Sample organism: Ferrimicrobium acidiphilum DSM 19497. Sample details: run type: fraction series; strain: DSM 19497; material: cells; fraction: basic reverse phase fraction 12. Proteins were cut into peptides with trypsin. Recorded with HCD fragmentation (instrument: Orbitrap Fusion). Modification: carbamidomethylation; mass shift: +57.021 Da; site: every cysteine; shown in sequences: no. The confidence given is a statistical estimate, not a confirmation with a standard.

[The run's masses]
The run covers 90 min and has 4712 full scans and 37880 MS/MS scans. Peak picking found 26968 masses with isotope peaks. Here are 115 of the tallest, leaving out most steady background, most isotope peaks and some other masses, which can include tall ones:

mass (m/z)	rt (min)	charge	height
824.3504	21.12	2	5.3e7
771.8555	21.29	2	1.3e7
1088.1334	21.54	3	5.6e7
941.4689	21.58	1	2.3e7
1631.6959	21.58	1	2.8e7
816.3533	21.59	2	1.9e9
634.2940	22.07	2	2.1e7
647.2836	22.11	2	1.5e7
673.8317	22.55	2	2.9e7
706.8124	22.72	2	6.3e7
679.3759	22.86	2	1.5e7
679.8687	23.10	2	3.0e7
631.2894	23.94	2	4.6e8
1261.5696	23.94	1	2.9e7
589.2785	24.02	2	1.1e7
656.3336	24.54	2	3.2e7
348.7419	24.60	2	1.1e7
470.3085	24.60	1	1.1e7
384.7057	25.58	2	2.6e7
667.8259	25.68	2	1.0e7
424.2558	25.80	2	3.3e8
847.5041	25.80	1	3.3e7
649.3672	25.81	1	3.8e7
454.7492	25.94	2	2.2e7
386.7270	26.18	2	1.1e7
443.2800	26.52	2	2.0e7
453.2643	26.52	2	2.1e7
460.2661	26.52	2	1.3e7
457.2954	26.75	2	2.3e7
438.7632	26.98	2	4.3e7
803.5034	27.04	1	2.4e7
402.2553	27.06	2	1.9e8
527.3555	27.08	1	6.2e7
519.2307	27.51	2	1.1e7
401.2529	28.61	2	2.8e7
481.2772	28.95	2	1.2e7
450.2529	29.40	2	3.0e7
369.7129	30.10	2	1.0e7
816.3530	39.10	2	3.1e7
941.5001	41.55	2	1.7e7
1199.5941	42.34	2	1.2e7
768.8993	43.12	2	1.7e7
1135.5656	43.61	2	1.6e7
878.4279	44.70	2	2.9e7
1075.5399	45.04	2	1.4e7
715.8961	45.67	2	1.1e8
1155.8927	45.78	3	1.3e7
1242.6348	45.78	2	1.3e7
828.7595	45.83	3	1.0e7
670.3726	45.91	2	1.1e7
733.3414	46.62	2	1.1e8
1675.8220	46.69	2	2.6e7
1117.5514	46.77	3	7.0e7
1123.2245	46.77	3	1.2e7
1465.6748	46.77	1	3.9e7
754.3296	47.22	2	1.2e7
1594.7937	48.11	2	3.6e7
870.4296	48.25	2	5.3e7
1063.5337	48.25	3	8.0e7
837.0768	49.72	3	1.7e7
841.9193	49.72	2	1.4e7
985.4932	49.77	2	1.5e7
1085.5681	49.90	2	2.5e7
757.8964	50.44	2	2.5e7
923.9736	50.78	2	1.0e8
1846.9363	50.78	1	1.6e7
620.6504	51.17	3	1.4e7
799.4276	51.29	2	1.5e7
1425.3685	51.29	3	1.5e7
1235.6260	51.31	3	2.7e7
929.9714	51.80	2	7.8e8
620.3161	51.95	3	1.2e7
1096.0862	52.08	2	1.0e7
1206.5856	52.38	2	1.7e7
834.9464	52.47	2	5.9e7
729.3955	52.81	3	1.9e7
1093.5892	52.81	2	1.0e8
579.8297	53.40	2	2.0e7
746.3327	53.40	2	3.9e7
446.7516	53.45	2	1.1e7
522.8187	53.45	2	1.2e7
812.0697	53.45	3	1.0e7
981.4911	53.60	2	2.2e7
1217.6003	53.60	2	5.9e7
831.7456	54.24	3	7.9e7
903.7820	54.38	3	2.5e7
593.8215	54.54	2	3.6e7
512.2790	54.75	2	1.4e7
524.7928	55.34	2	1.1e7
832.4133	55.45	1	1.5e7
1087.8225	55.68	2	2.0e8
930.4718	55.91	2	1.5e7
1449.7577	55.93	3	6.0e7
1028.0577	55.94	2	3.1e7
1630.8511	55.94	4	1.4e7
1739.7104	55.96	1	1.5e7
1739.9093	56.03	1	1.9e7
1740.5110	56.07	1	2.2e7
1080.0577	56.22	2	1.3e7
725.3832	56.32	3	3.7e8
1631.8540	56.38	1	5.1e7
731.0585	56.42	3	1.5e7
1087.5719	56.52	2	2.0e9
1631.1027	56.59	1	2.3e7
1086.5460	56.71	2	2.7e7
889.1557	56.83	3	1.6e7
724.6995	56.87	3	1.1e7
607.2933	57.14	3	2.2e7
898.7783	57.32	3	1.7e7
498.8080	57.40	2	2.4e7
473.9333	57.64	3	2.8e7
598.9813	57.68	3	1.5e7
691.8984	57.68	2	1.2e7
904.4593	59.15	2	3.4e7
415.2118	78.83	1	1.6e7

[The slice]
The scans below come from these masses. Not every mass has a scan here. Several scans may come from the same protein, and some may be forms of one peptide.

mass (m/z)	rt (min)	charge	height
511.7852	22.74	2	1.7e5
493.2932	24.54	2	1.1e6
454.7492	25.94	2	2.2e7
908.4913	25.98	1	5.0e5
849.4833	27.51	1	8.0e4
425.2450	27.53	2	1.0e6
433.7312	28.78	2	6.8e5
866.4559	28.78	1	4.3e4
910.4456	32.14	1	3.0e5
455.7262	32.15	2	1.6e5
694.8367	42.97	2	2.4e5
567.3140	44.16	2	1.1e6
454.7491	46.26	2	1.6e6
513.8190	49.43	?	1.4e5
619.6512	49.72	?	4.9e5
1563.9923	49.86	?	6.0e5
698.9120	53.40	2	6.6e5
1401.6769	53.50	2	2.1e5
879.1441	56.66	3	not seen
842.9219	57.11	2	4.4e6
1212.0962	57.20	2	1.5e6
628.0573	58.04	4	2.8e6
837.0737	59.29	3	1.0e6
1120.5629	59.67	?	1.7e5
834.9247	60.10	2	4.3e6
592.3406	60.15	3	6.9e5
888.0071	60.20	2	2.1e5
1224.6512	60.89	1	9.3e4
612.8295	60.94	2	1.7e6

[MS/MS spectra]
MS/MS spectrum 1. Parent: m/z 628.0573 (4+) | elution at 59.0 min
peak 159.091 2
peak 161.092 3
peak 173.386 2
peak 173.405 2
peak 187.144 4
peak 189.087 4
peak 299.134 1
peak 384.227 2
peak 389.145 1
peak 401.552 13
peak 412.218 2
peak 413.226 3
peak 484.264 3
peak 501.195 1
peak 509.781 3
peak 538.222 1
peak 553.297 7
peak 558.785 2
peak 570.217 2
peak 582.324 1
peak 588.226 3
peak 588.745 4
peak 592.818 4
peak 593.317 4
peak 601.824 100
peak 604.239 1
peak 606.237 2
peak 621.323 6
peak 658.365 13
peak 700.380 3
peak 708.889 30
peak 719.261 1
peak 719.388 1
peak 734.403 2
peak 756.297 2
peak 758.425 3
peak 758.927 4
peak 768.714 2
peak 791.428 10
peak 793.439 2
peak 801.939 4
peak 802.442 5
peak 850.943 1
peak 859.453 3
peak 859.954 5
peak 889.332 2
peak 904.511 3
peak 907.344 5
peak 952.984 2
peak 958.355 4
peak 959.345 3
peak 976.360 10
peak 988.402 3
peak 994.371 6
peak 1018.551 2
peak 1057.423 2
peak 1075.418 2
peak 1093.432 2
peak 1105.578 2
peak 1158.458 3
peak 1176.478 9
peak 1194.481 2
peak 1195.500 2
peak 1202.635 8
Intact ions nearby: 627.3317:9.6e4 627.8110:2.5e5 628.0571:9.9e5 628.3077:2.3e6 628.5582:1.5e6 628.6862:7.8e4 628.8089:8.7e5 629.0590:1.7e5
Ions assigned: 413.226 = y_3 +HTR, 484.264 = y_4 +A, 621.323 = y_5 +H, 734.403 = y_6 +L, 791.428 = y_7 +G, 904.511 = y_8 +L, 1018.551 = y_9 +N, 509.781 = y_9++, 1105.578 = y_10 +S, 553.297 = y_10++, 1202.635 = y_11 +P, 601.824 = y_11++, 401.552 = y_11+++, 658.365 = y_12++ +L, 708.889 = y_13++ +T, 758.425 = y_14++ +V, 801.939 = y_15++ +S, 859.453 = y_16++ +D, 189.087 = b_2 +ST, 606.237 = b_7, 907.344 = b_9 +WD, 994.371 = b_10 +S, 1194.481 = b_12 +VT, 592.818 = y_11-H2O++, 700.380 = y_13-NH3++, 850.943 = y_16-NH3++, 501.195 = b_6-H2O, 588.226 = b_7-H2O, 889.332 = b_9-H2O, 976.360 = b_10-H2O, 1176.478 = b_12-H2O, 161.092 = a_2, 299.134 = internal-PSN, 389.145 = internal-SWD, 412.218 = internal-LPSN, 582.324 = internal-PSNLGL, 159.091 = imm W, 593.317 = y_11-H2O++ 13C, 758.927 = y_14++ 13C, 802.442 = y_15++ 13C, 859.954 = y_16++ 13C
Match: STN[+0.9840]GGTSWDSVTLPSNLGLHAHTR
Certainty: 0.90
Could also be: nothing close
Source protein: Ycf48-like protein (hcf1361, A0A0D8FWB3)

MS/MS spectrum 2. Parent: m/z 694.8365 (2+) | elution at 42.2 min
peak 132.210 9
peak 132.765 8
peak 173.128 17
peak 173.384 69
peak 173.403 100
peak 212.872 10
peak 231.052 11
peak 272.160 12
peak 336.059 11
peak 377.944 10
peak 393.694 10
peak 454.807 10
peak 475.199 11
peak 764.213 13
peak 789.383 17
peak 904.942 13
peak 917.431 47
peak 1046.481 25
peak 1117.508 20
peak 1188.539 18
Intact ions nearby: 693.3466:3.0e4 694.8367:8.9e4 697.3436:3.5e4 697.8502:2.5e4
Ions assigned: 789.383 = y_7, 917.431 = y_9 +GA, 1046.481 = y_10 +Q[+0.9840], 1117.508 = y_11 +A, 1188.539 = y_12 +A, 272.160 = b_3 +SLA, 173.128 = a_2
Match: SLAAQ[+0.9840]GADLEGEAR
Certainty: 0.90
Could also be: nothing close
Source protein: Trans-aconitate 2-methyltransferase (tam, A0A0D8FTQ6)

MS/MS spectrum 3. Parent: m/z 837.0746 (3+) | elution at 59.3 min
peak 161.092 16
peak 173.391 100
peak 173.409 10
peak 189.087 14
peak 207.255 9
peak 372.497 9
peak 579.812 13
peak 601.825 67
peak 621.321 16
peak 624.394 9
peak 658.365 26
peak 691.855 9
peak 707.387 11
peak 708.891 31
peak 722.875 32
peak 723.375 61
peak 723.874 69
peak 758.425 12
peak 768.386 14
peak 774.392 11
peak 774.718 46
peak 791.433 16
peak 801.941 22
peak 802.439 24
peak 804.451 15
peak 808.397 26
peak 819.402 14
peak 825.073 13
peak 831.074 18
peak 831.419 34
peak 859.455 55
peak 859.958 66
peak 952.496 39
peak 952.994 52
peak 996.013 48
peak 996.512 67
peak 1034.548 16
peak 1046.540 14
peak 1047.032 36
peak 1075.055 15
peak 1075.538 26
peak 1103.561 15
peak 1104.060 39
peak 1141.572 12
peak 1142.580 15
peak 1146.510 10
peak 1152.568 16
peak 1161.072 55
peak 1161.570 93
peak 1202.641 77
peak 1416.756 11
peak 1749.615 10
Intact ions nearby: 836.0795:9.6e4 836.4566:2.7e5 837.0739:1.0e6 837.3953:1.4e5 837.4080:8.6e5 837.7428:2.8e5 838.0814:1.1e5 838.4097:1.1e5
The same neutral mass as scan 1, at another charge and at about the same time. The peaks in common include that scan's y_7, y_11, y_11++, y_12++, y_13++, y_14++, y_15++ and y_16++.
Ions assigned: 621.321 = y_5, 791.433 = y_7 +GL, 1202.641 = y_11, 601.825 = y_11++, 658.365 = y_12++ +L, 708.891 = y_13++ +T, 758.425 = y_14++ +V, 801.941 = y_15++ +S, 859.455 = y_16++ +D, 952.496 = y_17++ +W, 996.013 = y_18++ +S, 1046.540 = y_19++ +T, 1075.055 = y_20++ +G, 1103.561 = y_21++ +G, 1161.072 = y_22++ +N[+0.9840], 189.087 = b_2 +ST, 1152.568 = y_22-NH3++, 161.092 = a_2, 831.074 = prec-H2O+++, 802.439 = y_15++ 13C, 859.958 = y_16++ 13C, 952.994 = y_17++ 13C, 996.512 = y_18++ 13C, 1161.570 = y_22++ 13C
Match: STN[+0.9840]GGTSWDSVTLPSNLGLHAHTR
Certainty: 0.90
Could also be: nothing close
Source protein: Ycf48-like protein (hcf1361, A0A0D8FWB3)

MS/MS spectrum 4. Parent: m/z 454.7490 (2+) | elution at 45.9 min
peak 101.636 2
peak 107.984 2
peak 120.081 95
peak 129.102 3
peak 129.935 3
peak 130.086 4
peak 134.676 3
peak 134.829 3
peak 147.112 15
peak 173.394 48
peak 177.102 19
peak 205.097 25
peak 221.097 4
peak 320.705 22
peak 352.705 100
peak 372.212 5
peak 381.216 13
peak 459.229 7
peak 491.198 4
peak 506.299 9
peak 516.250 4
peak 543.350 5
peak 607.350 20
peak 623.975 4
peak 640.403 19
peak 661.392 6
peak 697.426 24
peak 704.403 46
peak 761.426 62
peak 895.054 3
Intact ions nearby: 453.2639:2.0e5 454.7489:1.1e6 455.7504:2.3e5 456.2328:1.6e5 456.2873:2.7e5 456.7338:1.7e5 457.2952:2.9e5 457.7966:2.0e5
Ions assigned: 147.112 = y_1 +K, 506.299 = y_4 +M[+15.9949]LV, 607.350 = y_5 +T, 704.403 = y_6 +P, 352.705 = y_6++, 761.426 = y_7 +G, 381.216 = y_7++, 205.097 = b_2 +FG, 129.102 = y_1-H2O, 130.086 = y_1-NH3, 543.350 = y_5-CH4SO, 640.403 = y_6-CH4SO, 320.705 = y_6-CH4SO++, 697.426 = y_7-CH4SO, 372.212 = y_7-H2O++, 177.102 = a_2, 459.229 = internal-PTM[+15.9949]L, 120.081 = imm F
Match: FGPTM[+15.9949]LVK
Certainty: 0.99
Could also be: nothing close
Source protein: Putative transcriptional regulator YvhJ (yvhJ, A0A0D8FXJ1)

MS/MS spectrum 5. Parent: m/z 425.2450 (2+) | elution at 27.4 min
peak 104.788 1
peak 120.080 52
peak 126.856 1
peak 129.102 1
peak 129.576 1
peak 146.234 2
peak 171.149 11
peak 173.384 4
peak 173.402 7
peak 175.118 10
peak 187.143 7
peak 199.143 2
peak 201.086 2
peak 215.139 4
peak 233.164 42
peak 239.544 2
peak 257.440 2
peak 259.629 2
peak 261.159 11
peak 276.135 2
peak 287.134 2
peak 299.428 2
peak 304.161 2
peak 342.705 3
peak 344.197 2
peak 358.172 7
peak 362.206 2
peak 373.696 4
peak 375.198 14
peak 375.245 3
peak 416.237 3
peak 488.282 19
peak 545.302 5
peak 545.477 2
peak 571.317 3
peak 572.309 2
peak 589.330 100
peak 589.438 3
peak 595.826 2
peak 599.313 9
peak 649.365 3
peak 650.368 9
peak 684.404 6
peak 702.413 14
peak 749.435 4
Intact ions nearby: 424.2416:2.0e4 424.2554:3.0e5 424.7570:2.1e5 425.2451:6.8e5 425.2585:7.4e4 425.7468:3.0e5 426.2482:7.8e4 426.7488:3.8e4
Ions assigned: 175.118 = y_1 +R, 304.161 = y_2 +E, 375.198 = y_3 +A, 488.282 = y_4 +L, 589.330 = y_5 +T, 702.413 = y_6 +L, 261.159 = b_2 +FL, 362.206 = b_3 +T, 287.134 = y_2-NH3, 358.172 = y_3-NH3, 571.317 = y_5-H2O, 684.404 = y_6-H2O, 342.705 = y_6-H2O++, 344.197 = b_3-H2O, 233.164 = a_2, 416.237 = prec-H2O++, 187.143 = internal-LT-CO, 201.086 = internal-AE, 215.139 = internal-LT, 120.080 = imm F
Match: FLTLAER
Certainty: 0.99
Could also be: nothing close
Source protein: Methionine synthase (metH, A0A0D8FYZ1)

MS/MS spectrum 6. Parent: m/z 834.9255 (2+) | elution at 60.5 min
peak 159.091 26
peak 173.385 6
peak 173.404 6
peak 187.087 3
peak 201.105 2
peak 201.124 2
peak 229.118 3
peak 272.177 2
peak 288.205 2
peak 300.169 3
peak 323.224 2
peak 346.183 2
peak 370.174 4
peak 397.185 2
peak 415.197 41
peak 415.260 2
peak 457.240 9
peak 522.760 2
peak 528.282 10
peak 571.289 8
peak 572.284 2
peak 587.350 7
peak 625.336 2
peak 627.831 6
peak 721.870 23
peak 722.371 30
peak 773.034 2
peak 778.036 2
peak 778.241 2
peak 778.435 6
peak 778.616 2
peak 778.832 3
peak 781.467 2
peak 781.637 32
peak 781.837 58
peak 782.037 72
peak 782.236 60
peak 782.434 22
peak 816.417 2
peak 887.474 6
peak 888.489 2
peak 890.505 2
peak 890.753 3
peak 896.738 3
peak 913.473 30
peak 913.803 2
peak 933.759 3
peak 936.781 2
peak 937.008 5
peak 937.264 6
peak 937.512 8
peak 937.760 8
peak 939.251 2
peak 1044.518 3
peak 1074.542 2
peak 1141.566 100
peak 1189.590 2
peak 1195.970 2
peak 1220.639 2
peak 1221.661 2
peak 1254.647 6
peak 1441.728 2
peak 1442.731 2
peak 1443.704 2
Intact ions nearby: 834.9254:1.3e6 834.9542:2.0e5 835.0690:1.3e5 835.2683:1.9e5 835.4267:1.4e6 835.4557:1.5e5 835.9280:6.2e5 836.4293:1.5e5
Ions assigned: 288.205 = y_2 +LR, 587.350 = y_5 +GLE, 816.417 = y_8 +GGN[+0.9840], 913.473 = y_9 +P, 457.240 = y_9++, 1044.518 = y_10 +M, 522.760 = y_10++, 1141.566 = y_11 +P, 571.289 = y_11++, 1254.647 = y_12 +L, 627.831 = y_12++, 229.118 = b_2 +DL, 415.197 = b_3 +W, 528.282 = b_4 +L, 625.336 = b_5 +P, 397.185 = b_3-H2O, 201.124 = a_2, 159.091 = imm W
Match: DLWLPMPGGN[+0.9840]GLELR
Certainty: 0.95
Could also be: nothing close
Source protein: Putative transcriptional regulator YvhJ (yvhJ, A0A0D8FXJ1)

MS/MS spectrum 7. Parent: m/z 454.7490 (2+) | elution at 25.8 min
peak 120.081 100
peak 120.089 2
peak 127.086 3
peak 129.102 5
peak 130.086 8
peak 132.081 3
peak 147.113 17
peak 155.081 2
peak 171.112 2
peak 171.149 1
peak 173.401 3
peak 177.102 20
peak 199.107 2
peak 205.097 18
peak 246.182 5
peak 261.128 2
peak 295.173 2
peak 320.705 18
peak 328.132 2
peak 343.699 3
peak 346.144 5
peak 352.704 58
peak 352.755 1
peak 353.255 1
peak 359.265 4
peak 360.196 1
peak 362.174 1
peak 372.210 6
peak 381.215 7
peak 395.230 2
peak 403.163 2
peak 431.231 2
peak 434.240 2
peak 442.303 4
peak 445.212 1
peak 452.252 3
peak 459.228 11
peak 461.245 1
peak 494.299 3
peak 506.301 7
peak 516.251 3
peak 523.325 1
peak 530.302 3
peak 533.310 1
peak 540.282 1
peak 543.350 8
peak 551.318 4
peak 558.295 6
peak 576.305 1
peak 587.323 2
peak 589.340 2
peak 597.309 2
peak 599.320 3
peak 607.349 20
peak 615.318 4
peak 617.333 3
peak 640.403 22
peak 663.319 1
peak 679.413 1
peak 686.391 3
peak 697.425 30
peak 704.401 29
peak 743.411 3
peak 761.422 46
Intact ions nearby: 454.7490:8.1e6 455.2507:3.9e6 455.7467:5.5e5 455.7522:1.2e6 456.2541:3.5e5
Same precursor as scan 4, but 20 min earlier. Recurring here: that scan's b_2, y_1, y_4, y_5, y_6, y_6++, y_7 and y_7++.
Ions assigned: 147.113 = y_1 +K, 246.182 = y_2 +V, 359.265 = y_3 +L, 506.301 = y_4 +M[+15.9949], 607.349 = y_5 +T, 704.401 = y_6 +P, 352.704 = y_6++, 761.422 = y_7 +G, 381.215 = y_7++, 205.097 = b_2 +FG, 663.319 = b_6, 129.102 = y_1-H2O, 130.086 = y_1-NH3, 442.303 = y_4-CH4SO, 543.350 = y_5-CH4SO, 589.340 = y_5-H2O, 295.173 = y_5-H2O++, 640.403 = y_6-CH4SO, 686.391 = y_6-H2O, 320.705 = y_6-CH4SO++, 343.699 = y_6-H2O++, 697.425 = y_7-CH4SO, 743.411 = y_7-H2O, 372.210 = y_7-H2O++, 599.320 = b_6-CH4SO, 177.102 = a_2, 127.086 = internal-GP-CO, 155.081 = internal-GP, 171.112 = internal-PT-CO, 199.107 = internal-PT, 261.128 = internal-M[+15.9949]L, 328.132 = internal-PTM[+15.9949]-H2O, 346.144 = internal-PTM[+15.9949], 360.196 = internal-M[+15.9949]LV, 362.174 = internal-TM[+15.9949]L, 403.163 = internal-GPTM[+15.9949], 459.228 = internal-PTM[+15.9949]L, 461.245 = internal-TM[+15.9949]LV, 558.295 = internal-PTM[+15.9949]LV, 120.081 = imm F
Match: FGPTM[+15.9949]LVK
Certainty: 0.99
Could also be: nothing close
Source protein: Putative transcriptional regulator YvhJ (yvhJ, A0A0D8FXJ1)

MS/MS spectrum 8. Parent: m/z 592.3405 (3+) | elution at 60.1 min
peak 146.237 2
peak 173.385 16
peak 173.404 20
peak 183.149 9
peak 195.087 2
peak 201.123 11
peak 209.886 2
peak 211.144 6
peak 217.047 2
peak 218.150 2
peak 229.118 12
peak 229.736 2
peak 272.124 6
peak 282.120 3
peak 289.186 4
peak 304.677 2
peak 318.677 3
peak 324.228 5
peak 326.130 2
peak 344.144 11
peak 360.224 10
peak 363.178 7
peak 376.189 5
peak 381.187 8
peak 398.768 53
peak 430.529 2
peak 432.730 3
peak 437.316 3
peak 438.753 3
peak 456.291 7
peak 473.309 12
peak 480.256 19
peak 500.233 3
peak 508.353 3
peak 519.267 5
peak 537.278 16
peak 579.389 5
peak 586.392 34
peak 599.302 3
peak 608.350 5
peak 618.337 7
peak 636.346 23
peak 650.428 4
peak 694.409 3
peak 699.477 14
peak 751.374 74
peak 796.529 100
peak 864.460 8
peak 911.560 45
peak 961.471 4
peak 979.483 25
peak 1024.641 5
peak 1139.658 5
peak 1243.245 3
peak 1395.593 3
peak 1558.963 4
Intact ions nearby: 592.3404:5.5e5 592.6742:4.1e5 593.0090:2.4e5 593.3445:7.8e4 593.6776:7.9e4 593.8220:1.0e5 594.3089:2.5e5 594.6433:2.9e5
Ions assigned: 218.150 = y_2 +AK, 289.186 = y_3 +A, 360.224 = y_4 +A, 473.309 = y_5 +L, 586.392 = y_6 +L, 699.477 = y_7 +I, 796.529 = y_8 +P, 398.768 = y_8++, 911.560 = y_9 +D, 1024.641 = y_10 +I, 1139.658 = y_11 +D, 195.087 = b_2 +GH, 282.120 = b_3 +S, 381.187 = b_4 +V, 480.256 = b_5 +V, 537.278 = b_6 +G, 636.346 = b_7 +V, 318.677 = b_7++, 751.374 = b_8 +D, 376.189 = b_8++, 864.460 = b_9 +I, 432.730 = b_9++, 979.483 = b_10 +D, 201.123 = y_2-NH3, 363.178 = b_4-H2O, 519.267 = b_6-H2O, 618.337 = b_7-H2O, 961.471 = b_10-H2O, 608.350 = a_7, 183.149 = internal-PI-CO, 211.144 = internal-PI, 229.118 = internal-DI, 272.124 = internal-GVD, 324.228 = internal-PIL, 344.144 = internal-DID, 437.316 = internal-PILL, 508.353 = internal-PILLA, 579.389 = internal-PILLAA
Match: GHSVVGVDIDPILLAAAK
Certainty: 0.99
Could also be: nothing close
Source protein: Trans-aconitate 2-methyltransferase (tam, A0A0D8FTQ6)

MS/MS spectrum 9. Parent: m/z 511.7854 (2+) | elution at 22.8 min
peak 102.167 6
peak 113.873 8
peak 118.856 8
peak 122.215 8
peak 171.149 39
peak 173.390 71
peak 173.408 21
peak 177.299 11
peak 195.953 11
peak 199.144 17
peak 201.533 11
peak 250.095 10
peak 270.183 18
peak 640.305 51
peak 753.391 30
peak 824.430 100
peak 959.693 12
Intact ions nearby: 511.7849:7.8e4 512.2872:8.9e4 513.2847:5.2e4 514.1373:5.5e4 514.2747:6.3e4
Ions assigned: 640.305 = y_6, 753.391 = y_7 +L, 824.430 = y_8 +A, 199.144 = b_2 +VV, 270.183 = b_3 +A, 171.149 = a_2
Match: VVALSGGYTR
Certainty: 0.90
Could also be: nothing close
Source protein: fructose-bisphosphate aldolase (fda1, A0A0D8FXD3)

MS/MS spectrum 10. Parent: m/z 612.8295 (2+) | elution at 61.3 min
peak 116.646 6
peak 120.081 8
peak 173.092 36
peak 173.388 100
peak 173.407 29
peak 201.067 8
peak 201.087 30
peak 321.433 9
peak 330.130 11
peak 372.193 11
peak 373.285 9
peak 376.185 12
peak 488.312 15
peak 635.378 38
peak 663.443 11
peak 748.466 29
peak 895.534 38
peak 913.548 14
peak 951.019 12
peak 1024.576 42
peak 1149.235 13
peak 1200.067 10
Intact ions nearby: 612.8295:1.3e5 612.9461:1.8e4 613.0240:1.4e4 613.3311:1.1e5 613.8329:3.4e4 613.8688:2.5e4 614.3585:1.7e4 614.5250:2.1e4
Ions assigned: 373.285 = y_3 +LLK, 488.312 = y_4 +D, 635.378 = y_5 +F, 748.466 = y_6 +L, 895.534 = y_7 +F, 1024.576 = y_8 +E, 201.087 = b_2 +AE, 330.130 = b_3 +E, 173.092 = a_2, 120.081 = imm F
Match: AEEFLFDLLK
Certainty: 0.99
Could also be: nothing close
Source protein: Helicase IV (helD, A0A0D8FYP0)

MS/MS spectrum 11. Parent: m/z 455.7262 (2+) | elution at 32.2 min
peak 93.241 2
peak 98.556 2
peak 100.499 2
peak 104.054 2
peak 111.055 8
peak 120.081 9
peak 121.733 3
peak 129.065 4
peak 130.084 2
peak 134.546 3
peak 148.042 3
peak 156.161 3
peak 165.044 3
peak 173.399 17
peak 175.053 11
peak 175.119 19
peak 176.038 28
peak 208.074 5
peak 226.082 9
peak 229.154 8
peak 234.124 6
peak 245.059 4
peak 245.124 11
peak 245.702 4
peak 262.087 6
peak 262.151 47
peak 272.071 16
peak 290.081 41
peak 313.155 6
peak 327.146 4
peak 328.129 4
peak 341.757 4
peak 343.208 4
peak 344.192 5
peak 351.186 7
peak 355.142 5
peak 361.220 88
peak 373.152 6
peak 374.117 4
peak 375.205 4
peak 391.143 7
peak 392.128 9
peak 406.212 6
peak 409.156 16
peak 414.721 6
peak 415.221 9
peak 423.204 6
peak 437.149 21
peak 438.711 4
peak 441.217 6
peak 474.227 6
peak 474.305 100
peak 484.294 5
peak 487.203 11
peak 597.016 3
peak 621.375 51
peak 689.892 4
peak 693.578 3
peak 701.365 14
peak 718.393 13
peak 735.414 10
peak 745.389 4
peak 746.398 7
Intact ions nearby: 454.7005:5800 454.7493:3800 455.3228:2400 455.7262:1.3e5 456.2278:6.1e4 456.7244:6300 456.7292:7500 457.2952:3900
Ions assigned: 175.119 = y_1 +R, 262.151 = y_2 +S, 361.220 = y_3 +V, 474.305 = y_4 +L, 621.375 = y_5 +F, 735.414 = y_6 +N, 176.038 = b_1 +[+27.9949]-M[+15.9949], 290.081 = b_2 +N, 437.149 = b_3 +F, 245.124 = y_2-NH3, 343.208 = y_3-H2O, 344.192 = y_3-NH3, 718.393 = y_6-NH3, 226.082 = b_2-CH4SO, 272.071 = b_2-H2O, 373.152 = b_3-CH4SO, 148.042 = a_1, 262.087 = a_2, 409.156 = a_3, 375.205 = internal-NFL, 104.054 = imm M, 120.081 = imm F
Match: [+27.9949]-M[+15.9949]NFLVSR
Certainty: 0.90
Could also be: nothing close
Source protein: Inner membrane protein YghB (yghB2, A0A0D8FX90)

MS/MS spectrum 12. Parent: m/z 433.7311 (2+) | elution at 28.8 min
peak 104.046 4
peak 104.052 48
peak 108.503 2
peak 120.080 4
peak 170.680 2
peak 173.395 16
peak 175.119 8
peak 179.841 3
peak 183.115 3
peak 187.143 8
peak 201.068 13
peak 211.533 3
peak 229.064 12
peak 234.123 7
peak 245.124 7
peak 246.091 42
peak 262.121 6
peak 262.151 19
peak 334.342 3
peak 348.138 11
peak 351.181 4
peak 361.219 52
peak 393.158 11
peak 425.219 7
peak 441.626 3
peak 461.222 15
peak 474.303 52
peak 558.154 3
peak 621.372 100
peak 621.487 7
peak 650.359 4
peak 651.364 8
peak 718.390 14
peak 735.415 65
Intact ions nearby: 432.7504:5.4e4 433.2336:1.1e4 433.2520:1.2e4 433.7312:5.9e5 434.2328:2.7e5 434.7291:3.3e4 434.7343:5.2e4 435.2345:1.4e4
Relative to scan 11, this peptide measures about 43.99 Da lighter. Shared peaks include scan 11's y_1, y_2, y_3, y_4, y_5 and y_6. Shifted by that mass: scan 11's b_2 to 246.091, b_3 to 393.158.
Ions assigned: 175.119 = y_1 +R, 262.151 = y_2 +S, 361.219 = y_3 +V, 474.303 = y_4 +L, 621.372 = y_5 +F, 735.415 = y_6 +N, 246.091 = b_2 +MN, 393.158 = b_3 +F, 245.124 = y_2-NH3, 718.390 = y_6-NH3, 229.064 = b_2-NH3, 425.219 = prec-NH3++, 234.123 = internal-NF-CO, 262.121 = internal-NF, 104.052 = imm M, 120.080 = imm F
Match: MNFLVSR
Certainty: 0.99
Could also be: nothing close
Source protein: Inner membrane protein YghB (yghB2, A0A0D8FX90)

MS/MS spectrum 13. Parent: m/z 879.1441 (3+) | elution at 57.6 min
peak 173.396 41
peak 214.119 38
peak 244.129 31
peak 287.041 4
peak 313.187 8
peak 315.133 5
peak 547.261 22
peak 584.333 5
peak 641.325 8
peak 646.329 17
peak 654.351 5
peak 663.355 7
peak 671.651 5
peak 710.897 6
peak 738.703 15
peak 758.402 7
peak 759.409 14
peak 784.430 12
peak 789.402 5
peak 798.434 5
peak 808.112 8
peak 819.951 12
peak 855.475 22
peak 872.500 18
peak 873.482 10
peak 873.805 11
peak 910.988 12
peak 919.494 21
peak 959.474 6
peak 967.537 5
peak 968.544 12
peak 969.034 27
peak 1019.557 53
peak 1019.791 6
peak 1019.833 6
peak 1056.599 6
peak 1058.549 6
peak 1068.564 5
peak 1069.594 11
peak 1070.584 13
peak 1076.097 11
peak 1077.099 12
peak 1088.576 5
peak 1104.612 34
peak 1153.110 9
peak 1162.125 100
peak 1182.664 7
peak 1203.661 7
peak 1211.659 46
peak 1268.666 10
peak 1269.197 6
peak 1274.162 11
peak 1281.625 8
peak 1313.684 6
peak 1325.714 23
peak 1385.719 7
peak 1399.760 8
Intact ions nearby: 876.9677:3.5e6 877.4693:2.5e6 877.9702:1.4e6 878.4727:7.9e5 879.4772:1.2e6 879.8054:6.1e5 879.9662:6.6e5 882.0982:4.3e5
Ions assigned: 547.261 = y_5, 646.329 = y_6 +V, 759.409 = y_7 +L, 872.500 = y_8 +L, 1325.714 = y_12, 663.355 = y_12++, 784.430 = y_15++ +GGK, 819.951 = y_16++ +A, 855.475 = y_17++ +A, 919.494 = y_18++ +Q, 969.034 = y_19++ +V, 1019.557 = y_20++ +T, 1076.097 = y_21++ +L, 1104.612 = y_22++ +G, 1162.125 = y_23++ +N[+0.9840], 1211.659 = y_24++ +V, 808.112 = y_24+++, 1268.666 = y_25++ +N, 214.119 = b_2 +VN, 313.187 = b_3 +V, 798.434 = b_8, 1068.564 = b_11 +QAA, 968.544 = y_9-NH3, 654.351 = y_12-H2O++, 910.988 = y_18-NH3++, 1153.110 = y_23-H2O++, 873.482 = prec-NH3+++
Match: VNVN[+0.9840]GLTVQAAGGKPENILLVGNNSR
Certainty: 0.99
Could also be: nothing close
Source protein: Putative transcriptional regulator YvhJ (yvhJ, A0A0D8FXJ1)

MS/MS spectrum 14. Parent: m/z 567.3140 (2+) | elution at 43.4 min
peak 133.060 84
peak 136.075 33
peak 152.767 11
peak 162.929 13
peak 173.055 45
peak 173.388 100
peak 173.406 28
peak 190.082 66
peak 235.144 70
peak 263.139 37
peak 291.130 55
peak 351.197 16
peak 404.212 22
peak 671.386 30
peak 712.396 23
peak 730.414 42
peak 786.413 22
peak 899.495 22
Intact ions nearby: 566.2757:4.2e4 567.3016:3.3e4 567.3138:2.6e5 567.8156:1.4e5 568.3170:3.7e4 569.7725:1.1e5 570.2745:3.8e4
Ions assigned: 133.060 = y_1 +N, 190.082 = y_2 +G, 291.130 = y_3 +T, 404.212 = y_4 +L, 263.139 = b_2 +YV, 730.414 = b_7, 173.055 = y_2-NH3, 712.396 = b_7-H2O, 235.144 = a_2, 136.075 = imm Y
Match: YVVGPTLLTGN
Certainty: 0.99
Could also be: nothing close
Source protein: Protein translocase subunit SecD (secD, A0A0D8FXC6)

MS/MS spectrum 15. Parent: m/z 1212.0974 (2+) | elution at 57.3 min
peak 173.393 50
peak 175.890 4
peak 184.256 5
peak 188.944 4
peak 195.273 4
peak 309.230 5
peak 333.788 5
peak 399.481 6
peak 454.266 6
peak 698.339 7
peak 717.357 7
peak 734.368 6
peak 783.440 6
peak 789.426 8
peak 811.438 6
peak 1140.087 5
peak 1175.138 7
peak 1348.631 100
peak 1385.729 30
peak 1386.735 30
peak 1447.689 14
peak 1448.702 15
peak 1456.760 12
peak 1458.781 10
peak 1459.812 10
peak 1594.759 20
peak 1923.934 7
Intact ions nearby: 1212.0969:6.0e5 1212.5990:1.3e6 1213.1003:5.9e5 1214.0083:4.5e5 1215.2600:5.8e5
Ions assigned: 1348.631 = y_12, 1447.689 = y_13 +V, 1594.759 = y_14 +F, 1923.934 = y_17 +DTL, 698.339 = b_7-H2O, 1448.702 = y_13 13C
Match: ELSGIDTLFVPTSSEYSYLSSK
Certainty: 0.60
Could also be: nothing close
Source protein: Phosphopantetheine adenylyltransferase (coaD, A0A0D8FVQ4), if the peptide is right

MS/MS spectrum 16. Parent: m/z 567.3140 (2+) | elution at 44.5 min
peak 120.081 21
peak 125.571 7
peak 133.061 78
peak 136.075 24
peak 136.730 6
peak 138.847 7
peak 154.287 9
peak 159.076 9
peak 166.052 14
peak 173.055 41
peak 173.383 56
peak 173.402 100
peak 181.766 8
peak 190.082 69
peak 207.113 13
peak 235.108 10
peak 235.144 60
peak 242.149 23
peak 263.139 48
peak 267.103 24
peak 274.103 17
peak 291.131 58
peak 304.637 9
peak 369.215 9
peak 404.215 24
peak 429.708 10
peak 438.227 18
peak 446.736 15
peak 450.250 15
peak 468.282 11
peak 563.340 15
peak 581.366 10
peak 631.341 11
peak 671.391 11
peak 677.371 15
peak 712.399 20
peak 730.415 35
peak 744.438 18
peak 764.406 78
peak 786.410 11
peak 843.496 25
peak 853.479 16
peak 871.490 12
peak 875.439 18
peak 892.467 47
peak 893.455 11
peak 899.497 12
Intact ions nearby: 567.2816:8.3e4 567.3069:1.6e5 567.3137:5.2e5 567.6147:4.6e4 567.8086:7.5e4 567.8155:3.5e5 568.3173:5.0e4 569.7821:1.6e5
The same precursor as scan 14. Recurring here: scan 14's b_2, b_7, y_1, y_2, y_3 and y_4.
Ions assigned: 133.061 = y_1 +N, 190.082 = y_2 +G, 291.131 = y_3 +T, 404.215 = y_4 +L, 871.490 = y_9, 263.139 = b_2 +YV, 730.415 = b_7, 843.496 = b_8 +L, 173.055 = y_2-NH3, 274.103 = y_3-NH3, 853.479 = y_9-H2O, 712.399 = b_7-H2O, 235.144 = a_2, 159.076 = internal-TG, 369.215 = internal-GPTL, 136.075 = imm Y
Match: YVVGPTLLTGN
Certainty: 0.99
Could also be: nothing close
Source protein: Protein translocase subunit SecD (secD, A0A0D8FXC6)

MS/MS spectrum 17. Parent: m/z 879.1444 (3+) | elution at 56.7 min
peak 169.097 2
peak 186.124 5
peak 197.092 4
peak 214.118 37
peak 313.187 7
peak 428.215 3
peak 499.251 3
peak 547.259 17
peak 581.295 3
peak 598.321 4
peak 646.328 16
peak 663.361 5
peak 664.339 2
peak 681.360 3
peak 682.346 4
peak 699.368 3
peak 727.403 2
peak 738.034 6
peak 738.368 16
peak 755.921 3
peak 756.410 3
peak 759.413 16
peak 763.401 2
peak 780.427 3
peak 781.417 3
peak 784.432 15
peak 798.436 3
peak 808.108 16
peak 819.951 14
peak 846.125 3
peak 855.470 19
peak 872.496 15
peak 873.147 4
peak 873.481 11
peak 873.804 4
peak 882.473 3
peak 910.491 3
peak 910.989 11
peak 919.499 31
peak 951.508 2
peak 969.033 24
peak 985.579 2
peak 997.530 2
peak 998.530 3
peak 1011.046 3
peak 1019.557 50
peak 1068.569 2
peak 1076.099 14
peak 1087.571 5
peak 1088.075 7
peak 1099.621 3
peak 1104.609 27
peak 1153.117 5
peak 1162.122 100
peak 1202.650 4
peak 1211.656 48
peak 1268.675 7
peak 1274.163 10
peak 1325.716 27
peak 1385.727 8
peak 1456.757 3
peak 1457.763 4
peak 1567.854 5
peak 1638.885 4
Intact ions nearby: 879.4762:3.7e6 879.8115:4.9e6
The same precursor as scan 13. The peaks in common include that scan's y_19++, y_20++, y_21++, y_22++, y_23++, y_24++, y_24+++ and y_25++.
Ions assigned: 547.259 = y_5, 646.328 = y_6 +V, 759.413 = y_7 +L, 872.496 = y_8 +L, 985.579 = y_9 +I, 1099.621 = y_10 +N, 1325.716 = y_12 +PE, 663.361 = y_12++, 727.403 = y_13++ +K, 755.921 = y_14++ +G, 1567.854 = y_15 +G, 784.432 = y_15++, 1638.885 = y_16 +A, 819.951 = y_16++, 855.470 = y_17++ +A, 919.499 = y_18++ +Q, 969.033 = y_19++ +V, 1019.557 = y_20++ +T, 1076.099 = y_21++ +L, 1104.609 = y_22++ +G, 1162.122 = y_23++ +N[+0.9840], 1211.656 = y_24++ +V, 808.108 = y_24+++, 1268.675 = y_25++ +N, 846.125 = y_25+++, 214.118 = b_2 +VN, 313.187 = b_3 +V, 428.215 = b_4 +N[+0.9840], 598.321 = b_6 +GL, 699.368 = b_7 +T, 798.436 = b_8 +V, 997.530 = b_10 +QA, 1068.569 = b_11 +A, 882.473 = b_18++, 910.491 = y_18-H2O++, 910.989 = y_18-NH3++, 1011.046 = y_20-NH3++, 1153.117 = y_23-H2O++, 1202.650 = y_24-H2O++, 197.092 = b_2-NH3, 581.295 = b_6-NH3, 681.360 = b_7-H2O, 682.346 = b_7-NH3, 780.427 = b_8-H2O, 781.417 = b_8-NH3, 186.124 = a_2, 873.147 = prec-H2O+++, 873.481 = prec-H2O+++ 13C, 998.530 = b_10 13C
Match: VNVN[+0.9840]GLTVQAAGGKPENILLVGNNSR
Certainty: 0.99
Could also be: nothing close
Source protein: Putative transcriptional regulator YvhJ (yvhJ, A0A0D8FXJ1)

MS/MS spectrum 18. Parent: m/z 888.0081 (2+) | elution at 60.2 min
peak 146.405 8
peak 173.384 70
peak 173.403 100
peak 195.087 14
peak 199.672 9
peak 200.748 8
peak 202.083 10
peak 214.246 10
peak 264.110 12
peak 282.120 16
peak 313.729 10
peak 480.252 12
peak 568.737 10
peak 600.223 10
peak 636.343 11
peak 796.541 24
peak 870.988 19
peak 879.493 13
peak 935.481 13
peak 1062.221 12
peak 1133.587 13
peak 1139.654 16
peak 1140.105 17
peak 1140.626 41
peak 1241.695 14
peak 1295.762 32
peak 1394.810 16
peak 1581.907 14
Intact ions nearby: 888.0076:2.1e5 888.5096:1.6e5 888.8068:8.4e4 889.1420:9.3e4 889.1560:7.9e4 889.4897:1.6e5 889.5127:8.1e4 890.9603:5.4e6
Same neutral mass as scan 8, at another charge and at about the same time. The peaks in common include scan 8's b_2, b_3, b_5, b_7, y_8 and y_11.
Ions assigned: 796.541 = y_8, 1139.654 = y_11 +DID, 1295.762 = y_13 +GV, 1394.810 = y_14 +V, 195.087 = b_2 +GH, 282.120 = b_3 +S, 480.252 = b_5 +VV, 636.343 = b_7 +GV, 264.110 = b_3-H2O, 879.493 = prec-NH3++
Match: GHSVVGVDIDPILLAAAK
Certainty: 0.90
Could also be: nothing close
Source protein: Trans-aconitate 2-methyltransferase (tam, A0A0D8FTQ6)

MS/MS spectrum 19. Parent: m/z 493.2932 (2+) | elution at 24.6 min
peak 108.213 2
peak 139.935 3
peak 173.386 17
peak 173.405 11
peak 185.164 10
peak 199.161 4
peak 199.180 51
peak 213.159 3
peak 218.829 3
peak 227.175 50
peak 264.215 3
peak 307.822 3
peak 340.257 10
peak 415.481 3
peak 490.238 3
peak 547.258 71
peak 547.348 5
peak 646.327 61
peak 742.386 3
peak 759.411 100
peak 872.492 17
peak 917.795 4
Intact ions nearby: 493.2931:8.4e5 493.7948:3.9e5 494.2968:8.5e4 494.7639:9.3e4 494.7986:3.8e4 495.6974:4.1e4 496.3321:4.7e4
Against scan 13, this peptide measures about 1649.84 Da lighter. Shared peaks include that scan's y_5, y_6, y_7 and y_8.
Ions assigned: 490.238 = y_4, 547.258 = y_5 +G, 646.327 = y_6 +V, 759.411 = y_7 +L, 872.492 = y_8 +L, 227.175 = b_2 +IL, 340.257 = b_3 +L, 742.386 = y_7-NH3, 199.180 = a_2, 185.164 = internal-LV-CO, 213.159 = internal-LV
Match: ILLVGNNSR
Certainty: 0.99
Could also be: nothing close
Source protein: Putative transcriptional regulator YvhJ (yvhJ, A0A0D8FXJ1)

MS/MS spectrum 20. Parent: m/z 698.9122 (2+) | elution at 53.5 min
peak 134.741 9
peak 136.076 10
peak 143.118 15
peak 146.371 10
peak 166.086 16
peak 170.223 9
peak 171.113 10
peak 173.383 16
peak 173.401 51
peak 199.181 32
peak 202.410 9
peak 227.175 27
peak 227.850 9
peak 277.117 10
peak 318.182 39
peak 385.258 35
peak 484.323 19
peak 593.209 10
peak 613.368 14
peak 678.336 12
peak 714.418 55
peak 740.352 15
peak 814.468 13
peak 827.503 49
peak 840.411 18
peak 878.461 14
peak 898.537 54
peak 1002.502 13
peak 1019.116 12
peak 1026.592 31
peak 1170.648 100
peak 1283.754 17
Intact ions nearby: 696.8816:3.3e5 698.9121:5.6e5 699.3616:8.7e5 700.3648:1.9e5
Ions assigned: 385.258 = y_3 +PIR, 484.323 = y_4 +V, 613.368 = y_5 +E, 714.418 = y_6 +T, 827.503 = y_7 +L, 898.537 = y_8 +A, 1026.592 = y_9 +Q, 1170.648 = y_11 +GS, 1283.754 = y_12 +L, 227.175 = b_2 +IL, 199.181 = a_2, 143.118 = internal-LG-CO, 171.113 = internal-LG
Match: ILGSQALTEVPIR
Certainty: 0.99
Could also be: nothing close
Source protein: Helicase IV (helD, A0A0D8FYP0)

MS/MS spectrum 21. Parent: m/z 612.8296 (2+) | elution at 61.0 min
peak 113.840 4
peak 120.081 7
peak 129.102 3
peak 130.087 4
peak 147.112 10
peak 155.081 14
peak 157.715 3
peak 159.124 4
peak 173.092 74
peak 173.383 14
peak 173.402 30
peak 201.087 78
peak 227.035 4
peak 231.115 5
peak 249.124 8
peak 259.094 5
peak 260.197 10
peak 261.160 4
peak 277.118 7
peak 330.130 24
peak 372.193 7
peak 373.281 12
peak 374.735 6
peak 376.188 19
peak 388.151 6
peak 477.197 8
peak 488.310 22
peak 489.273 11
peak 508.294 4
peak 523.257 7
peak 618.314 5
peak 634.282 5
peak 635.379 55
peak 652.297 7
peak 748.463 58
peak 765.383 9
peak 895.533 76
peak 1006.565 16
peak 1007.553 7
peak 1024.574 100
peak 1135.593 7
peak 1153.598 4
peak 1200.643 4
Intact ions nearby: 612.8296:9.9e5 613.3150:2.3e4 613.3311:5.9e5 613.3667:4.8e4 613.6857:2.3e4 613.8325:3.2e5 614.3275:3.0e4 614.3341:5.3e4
Same precursor as scan 10 and at about the same time. The peaks in common include scan 10's b_2, b_3, y_3, y_4, y_5, y_6, y_7 and y_8.
Ions assigned: 147.112 = y_1 +K, 260.197 = y_2 +L, 373.281 = y_3 +L, 488.310 = y_4 +D, 635.379 = y_5 +F, 748.463 = y_6 +L, 374.735 = y_6++, 895.533 = y_7 +F, 1024.574 = y_8 +E, 201.087 = b_2 +AE, 330.130 = b_3 +E, 477.197 = b_4 +F, 129.102 = y_1-H2O, 130.087 = y_1-NH3, 1006.565 = y_8-H2O, 1007.553 = y_8-NH3, 1135.593 = y_9-H2O, 173.092 = a_2, 249.124 = internal-EF-CO, 259.094 = internal-EE, 261.160 = internal-FL, 277.118 = internal-EF, 376.188 = internal-LFD, 489.273 = internal-LFDL, 523.257 = internal-FLFD, 120.081 = imm F
Match: AEEFLFDLLK
Certainty: 0.99
Could also be: nothing close
Source protein: Helicase IV (helD, A0A0D8FYP0)

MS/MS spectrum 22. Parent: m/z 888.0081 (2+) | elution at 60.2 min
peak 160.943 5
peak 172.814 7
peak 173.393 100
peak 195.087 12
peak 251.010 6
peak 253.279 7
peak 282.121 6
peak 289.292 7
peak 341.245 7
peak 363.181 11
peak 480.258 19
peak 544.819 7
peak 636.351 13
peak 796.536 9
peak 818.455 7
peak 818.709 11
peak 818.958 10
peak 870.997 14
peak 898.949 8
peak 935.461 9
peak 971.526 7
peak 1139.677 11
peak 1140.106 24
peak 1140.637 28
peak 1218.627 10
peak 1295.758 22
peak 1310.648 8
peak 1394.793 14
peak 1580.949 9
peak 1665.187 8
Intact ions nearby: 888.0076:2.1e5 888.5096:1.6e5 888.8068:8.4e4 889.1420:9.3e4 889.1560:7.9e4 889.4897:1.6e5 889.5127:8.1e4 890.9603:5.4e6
The same precursor as scan 18 and at about the same time. Recurring here: that scan's b_2, b_3, b_5, b_7, y_8, y_11 and y_13.
Ions assigned: 796.536 = y_8, 1139.677 = y_11 +DID, 1295.758 = y_13 +GV, 1580.949 = y_16 +SVV, 195.087 = b_2 +GH, 282.121 = b_3 +S, 480.258 = b_5 +VV, 636.351 = b_7 +GV, 363.181 = b_4-H2O
Match: GHSVVGVDIDPILLAAAK
Certainty: 0.90
Could also be: nothing close
Source protein: Trans-aconitate 2-methyltransferase (tam, A0A0D8FTQ6)

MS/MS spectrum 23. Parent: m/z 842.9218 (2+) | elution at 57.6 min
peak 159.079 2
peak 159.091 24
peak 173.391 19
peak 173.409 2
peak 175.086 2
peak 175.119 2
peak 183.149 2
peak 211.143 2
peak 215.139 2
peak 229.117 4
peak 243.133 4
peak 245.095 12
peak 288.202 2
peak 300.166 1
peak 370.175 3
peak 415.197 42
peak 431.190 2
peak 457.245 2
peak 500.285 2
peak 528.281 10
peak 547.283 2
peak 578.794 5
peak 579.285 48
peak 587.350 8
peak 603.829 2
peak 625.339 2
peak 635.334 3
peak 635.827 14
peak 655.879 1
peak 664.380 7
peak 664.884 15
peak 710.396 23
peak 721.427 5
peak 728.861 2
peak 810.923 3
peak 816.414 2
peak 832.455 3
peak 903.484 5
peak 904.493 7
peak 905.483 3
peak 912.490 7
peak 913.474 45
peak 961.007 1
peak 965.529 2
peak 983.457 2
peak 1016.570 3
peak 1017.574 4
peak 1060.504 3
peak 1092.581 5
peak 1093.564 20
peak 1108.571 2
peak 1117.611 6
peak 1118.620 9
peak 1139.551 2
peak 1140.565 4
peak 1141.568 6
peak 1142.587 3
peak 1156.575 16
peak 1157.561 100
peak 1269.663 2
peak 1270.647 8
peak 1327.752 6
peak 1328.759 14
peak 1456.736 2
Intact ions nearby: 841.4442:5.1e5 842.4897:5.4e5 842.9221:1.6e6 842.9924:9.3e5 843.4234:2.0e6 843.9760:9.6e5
Relative to scan 6, this peptide measures about 15.99 Da heavier. The peaks in common include scan 6's b_3, b_4, b_5, y_2, y_5, y_8, y_9 and y_9++. Shifted by that mass, divided by the ion's charge: scan 6's y_10 to 1060.504, y_11 to 1157.561, y_11++ to 579.285, y_12 to 1270.647, y_12++ to 635.827.
Ions assigned: 175.119 = y_1 +R, 288.202 = y_2 +L, 587.350 = y_5 +GLE, 816.414 = y_8 +GGN[+0.9840], 913.474 = y_9 +P, 457.245 = y_9++, 1060.504 = y_10 +M[+15.9949], 1157.561 = y_11 +P, 579.285 = y_11++, 1270.647 = y_12 +L, 635.827 = y_12++, 1456.736 = y_13 +W, 728.861 = y_13++, 229.117 = b_2 +DL, 415.197 = b_3 +W, 528.281 = b_4 +L, 625.339 = b_5 +P, 983.457 = b_9, 1093.564 = y_11-CH4SO, 1139.551 = y_11-H2O, 547.283 = y_11-CH4SO++, 603.829 = y_12-CH4SO++, 500.285 = a_4, 810.923 = prec-CH4SO++, 183.149 = internal-LP-CO, 211.143 = internal-LP, 215.139 = internal-LE-CO, 243.133 = internal-LE, 245.095 = internal-PM[+15.9949], 159.091 = imm W
Match: DLWLPM[+15.9949]PGGN[+0.9840]GLELR
Certainty: 0.98
Could also be: nothing close
Source protein: Putative transcriptional regulator YvhJ (yvhJ, A0A0D8FXJ1)

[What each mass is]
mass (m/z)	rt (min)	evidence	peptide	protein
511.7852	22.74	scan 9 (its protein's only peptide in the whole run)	VVALSGGYTR	fda1 (rests on one peptide)
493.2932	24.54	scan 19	ILLVGNNSR	yvhJ
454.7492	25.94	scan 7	FGPTM[+15.9949]LVK	yvhJ
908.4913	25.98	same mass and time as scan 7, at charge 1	FGPTM[+15.9949]LVK	yvhJ
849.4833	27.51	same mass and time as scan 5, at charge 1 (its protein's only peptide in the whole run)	FLTLAER	metH (rests on one peptide)
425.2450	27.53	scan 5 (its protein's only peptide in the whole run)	FLTLAER	metH (rests on one peptide)
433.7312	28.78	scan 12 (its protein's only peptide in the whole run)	MNFLVSR	yghB2 (rests on one peptide)
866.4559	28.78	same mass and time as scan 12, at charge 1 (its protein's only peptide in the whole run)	MNFLVSR	yghB2 (rests on one peptide)
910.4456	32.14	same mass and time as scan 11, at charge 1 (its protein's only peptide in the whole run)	[+27.9949]-M[+15.9949]NFLVSR	yghB2 (rests on one peptide)
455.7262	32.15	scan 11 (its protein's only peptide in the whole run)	[+27.9949]-M[+15.9949]NFLVSR	yghB2 (rests on one peptide)
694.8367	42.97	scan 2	SLAAQ[+0.9840]GADLEGEAR	tam
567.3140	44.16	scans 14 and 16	YVVGPTLLTGN	secD
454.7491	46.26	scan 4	FGPTM[+15.9949]LVK	yvhJ
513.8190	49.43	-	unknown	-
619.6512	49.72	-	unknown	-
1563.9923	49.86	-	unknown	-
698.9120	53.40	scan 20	ILGSQALTEVPIR	helD
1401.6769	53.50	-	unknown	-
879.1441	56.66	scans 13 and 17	VNVN[+0.9840]GLTVQAAGGKPENILLVGNNSR	yvhJ
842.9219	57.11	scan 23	DLWLPM[+15.9949]PGGN[+0.9840]GLELR	yvhJ
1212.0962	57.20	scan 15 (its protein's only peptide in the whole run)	ELSGIDTLFVPTSSEYSYLSSK (uncertain)	coaD, if the peptide is right (rests on one peptide)
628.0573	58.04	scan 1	STN[+0.9840]GGTSWDSVTLPSNLGLHAHTR	Ycf48-like protein (A0A0D8FWB3)
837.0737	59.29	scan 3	STN[+0.9840]GGTSWDSVTLPSNLGLHAHTR	Ycf48-like protein (A0A0D8FWB3)
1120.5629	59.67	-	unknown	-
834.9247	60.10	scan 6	DLWLPMPGGN[+0.9840]GLELR	yvhJ
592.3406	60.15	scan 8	GHSVVGVDIDPILLAAAK	tam
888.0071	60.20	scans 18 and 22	GHSVVGVDIDPILLAAAK	tam
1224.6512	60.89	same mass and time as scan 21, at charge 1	AEEFLFDLLK	helD
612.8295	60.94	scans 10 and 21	AEEFLFDLLK	helD

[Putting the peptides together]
- Scans 2, 8, 18 and 22: 2 peptides of Trans-aconitate 2-methyltransferase (tam, A0A0D8FTQ6). These scans cover residues 30-43 and 73-90 of its 204 residues.
- Scans 4, 6, 7, 13, 17, 19 and 23: 4 peptides of Putative transcriptional regulator YvhJ (yvhJ, A0A0D8FXJ1). These scans cover residues 53-78, 129-143 and 160-167 of its 530 residues.
- Scans 10, 20 and 21: 2 peptides of Helicase IV (helD, A0A0D8FYP0). These scans cover residues 441-450 and 591-603 of its 725 residues.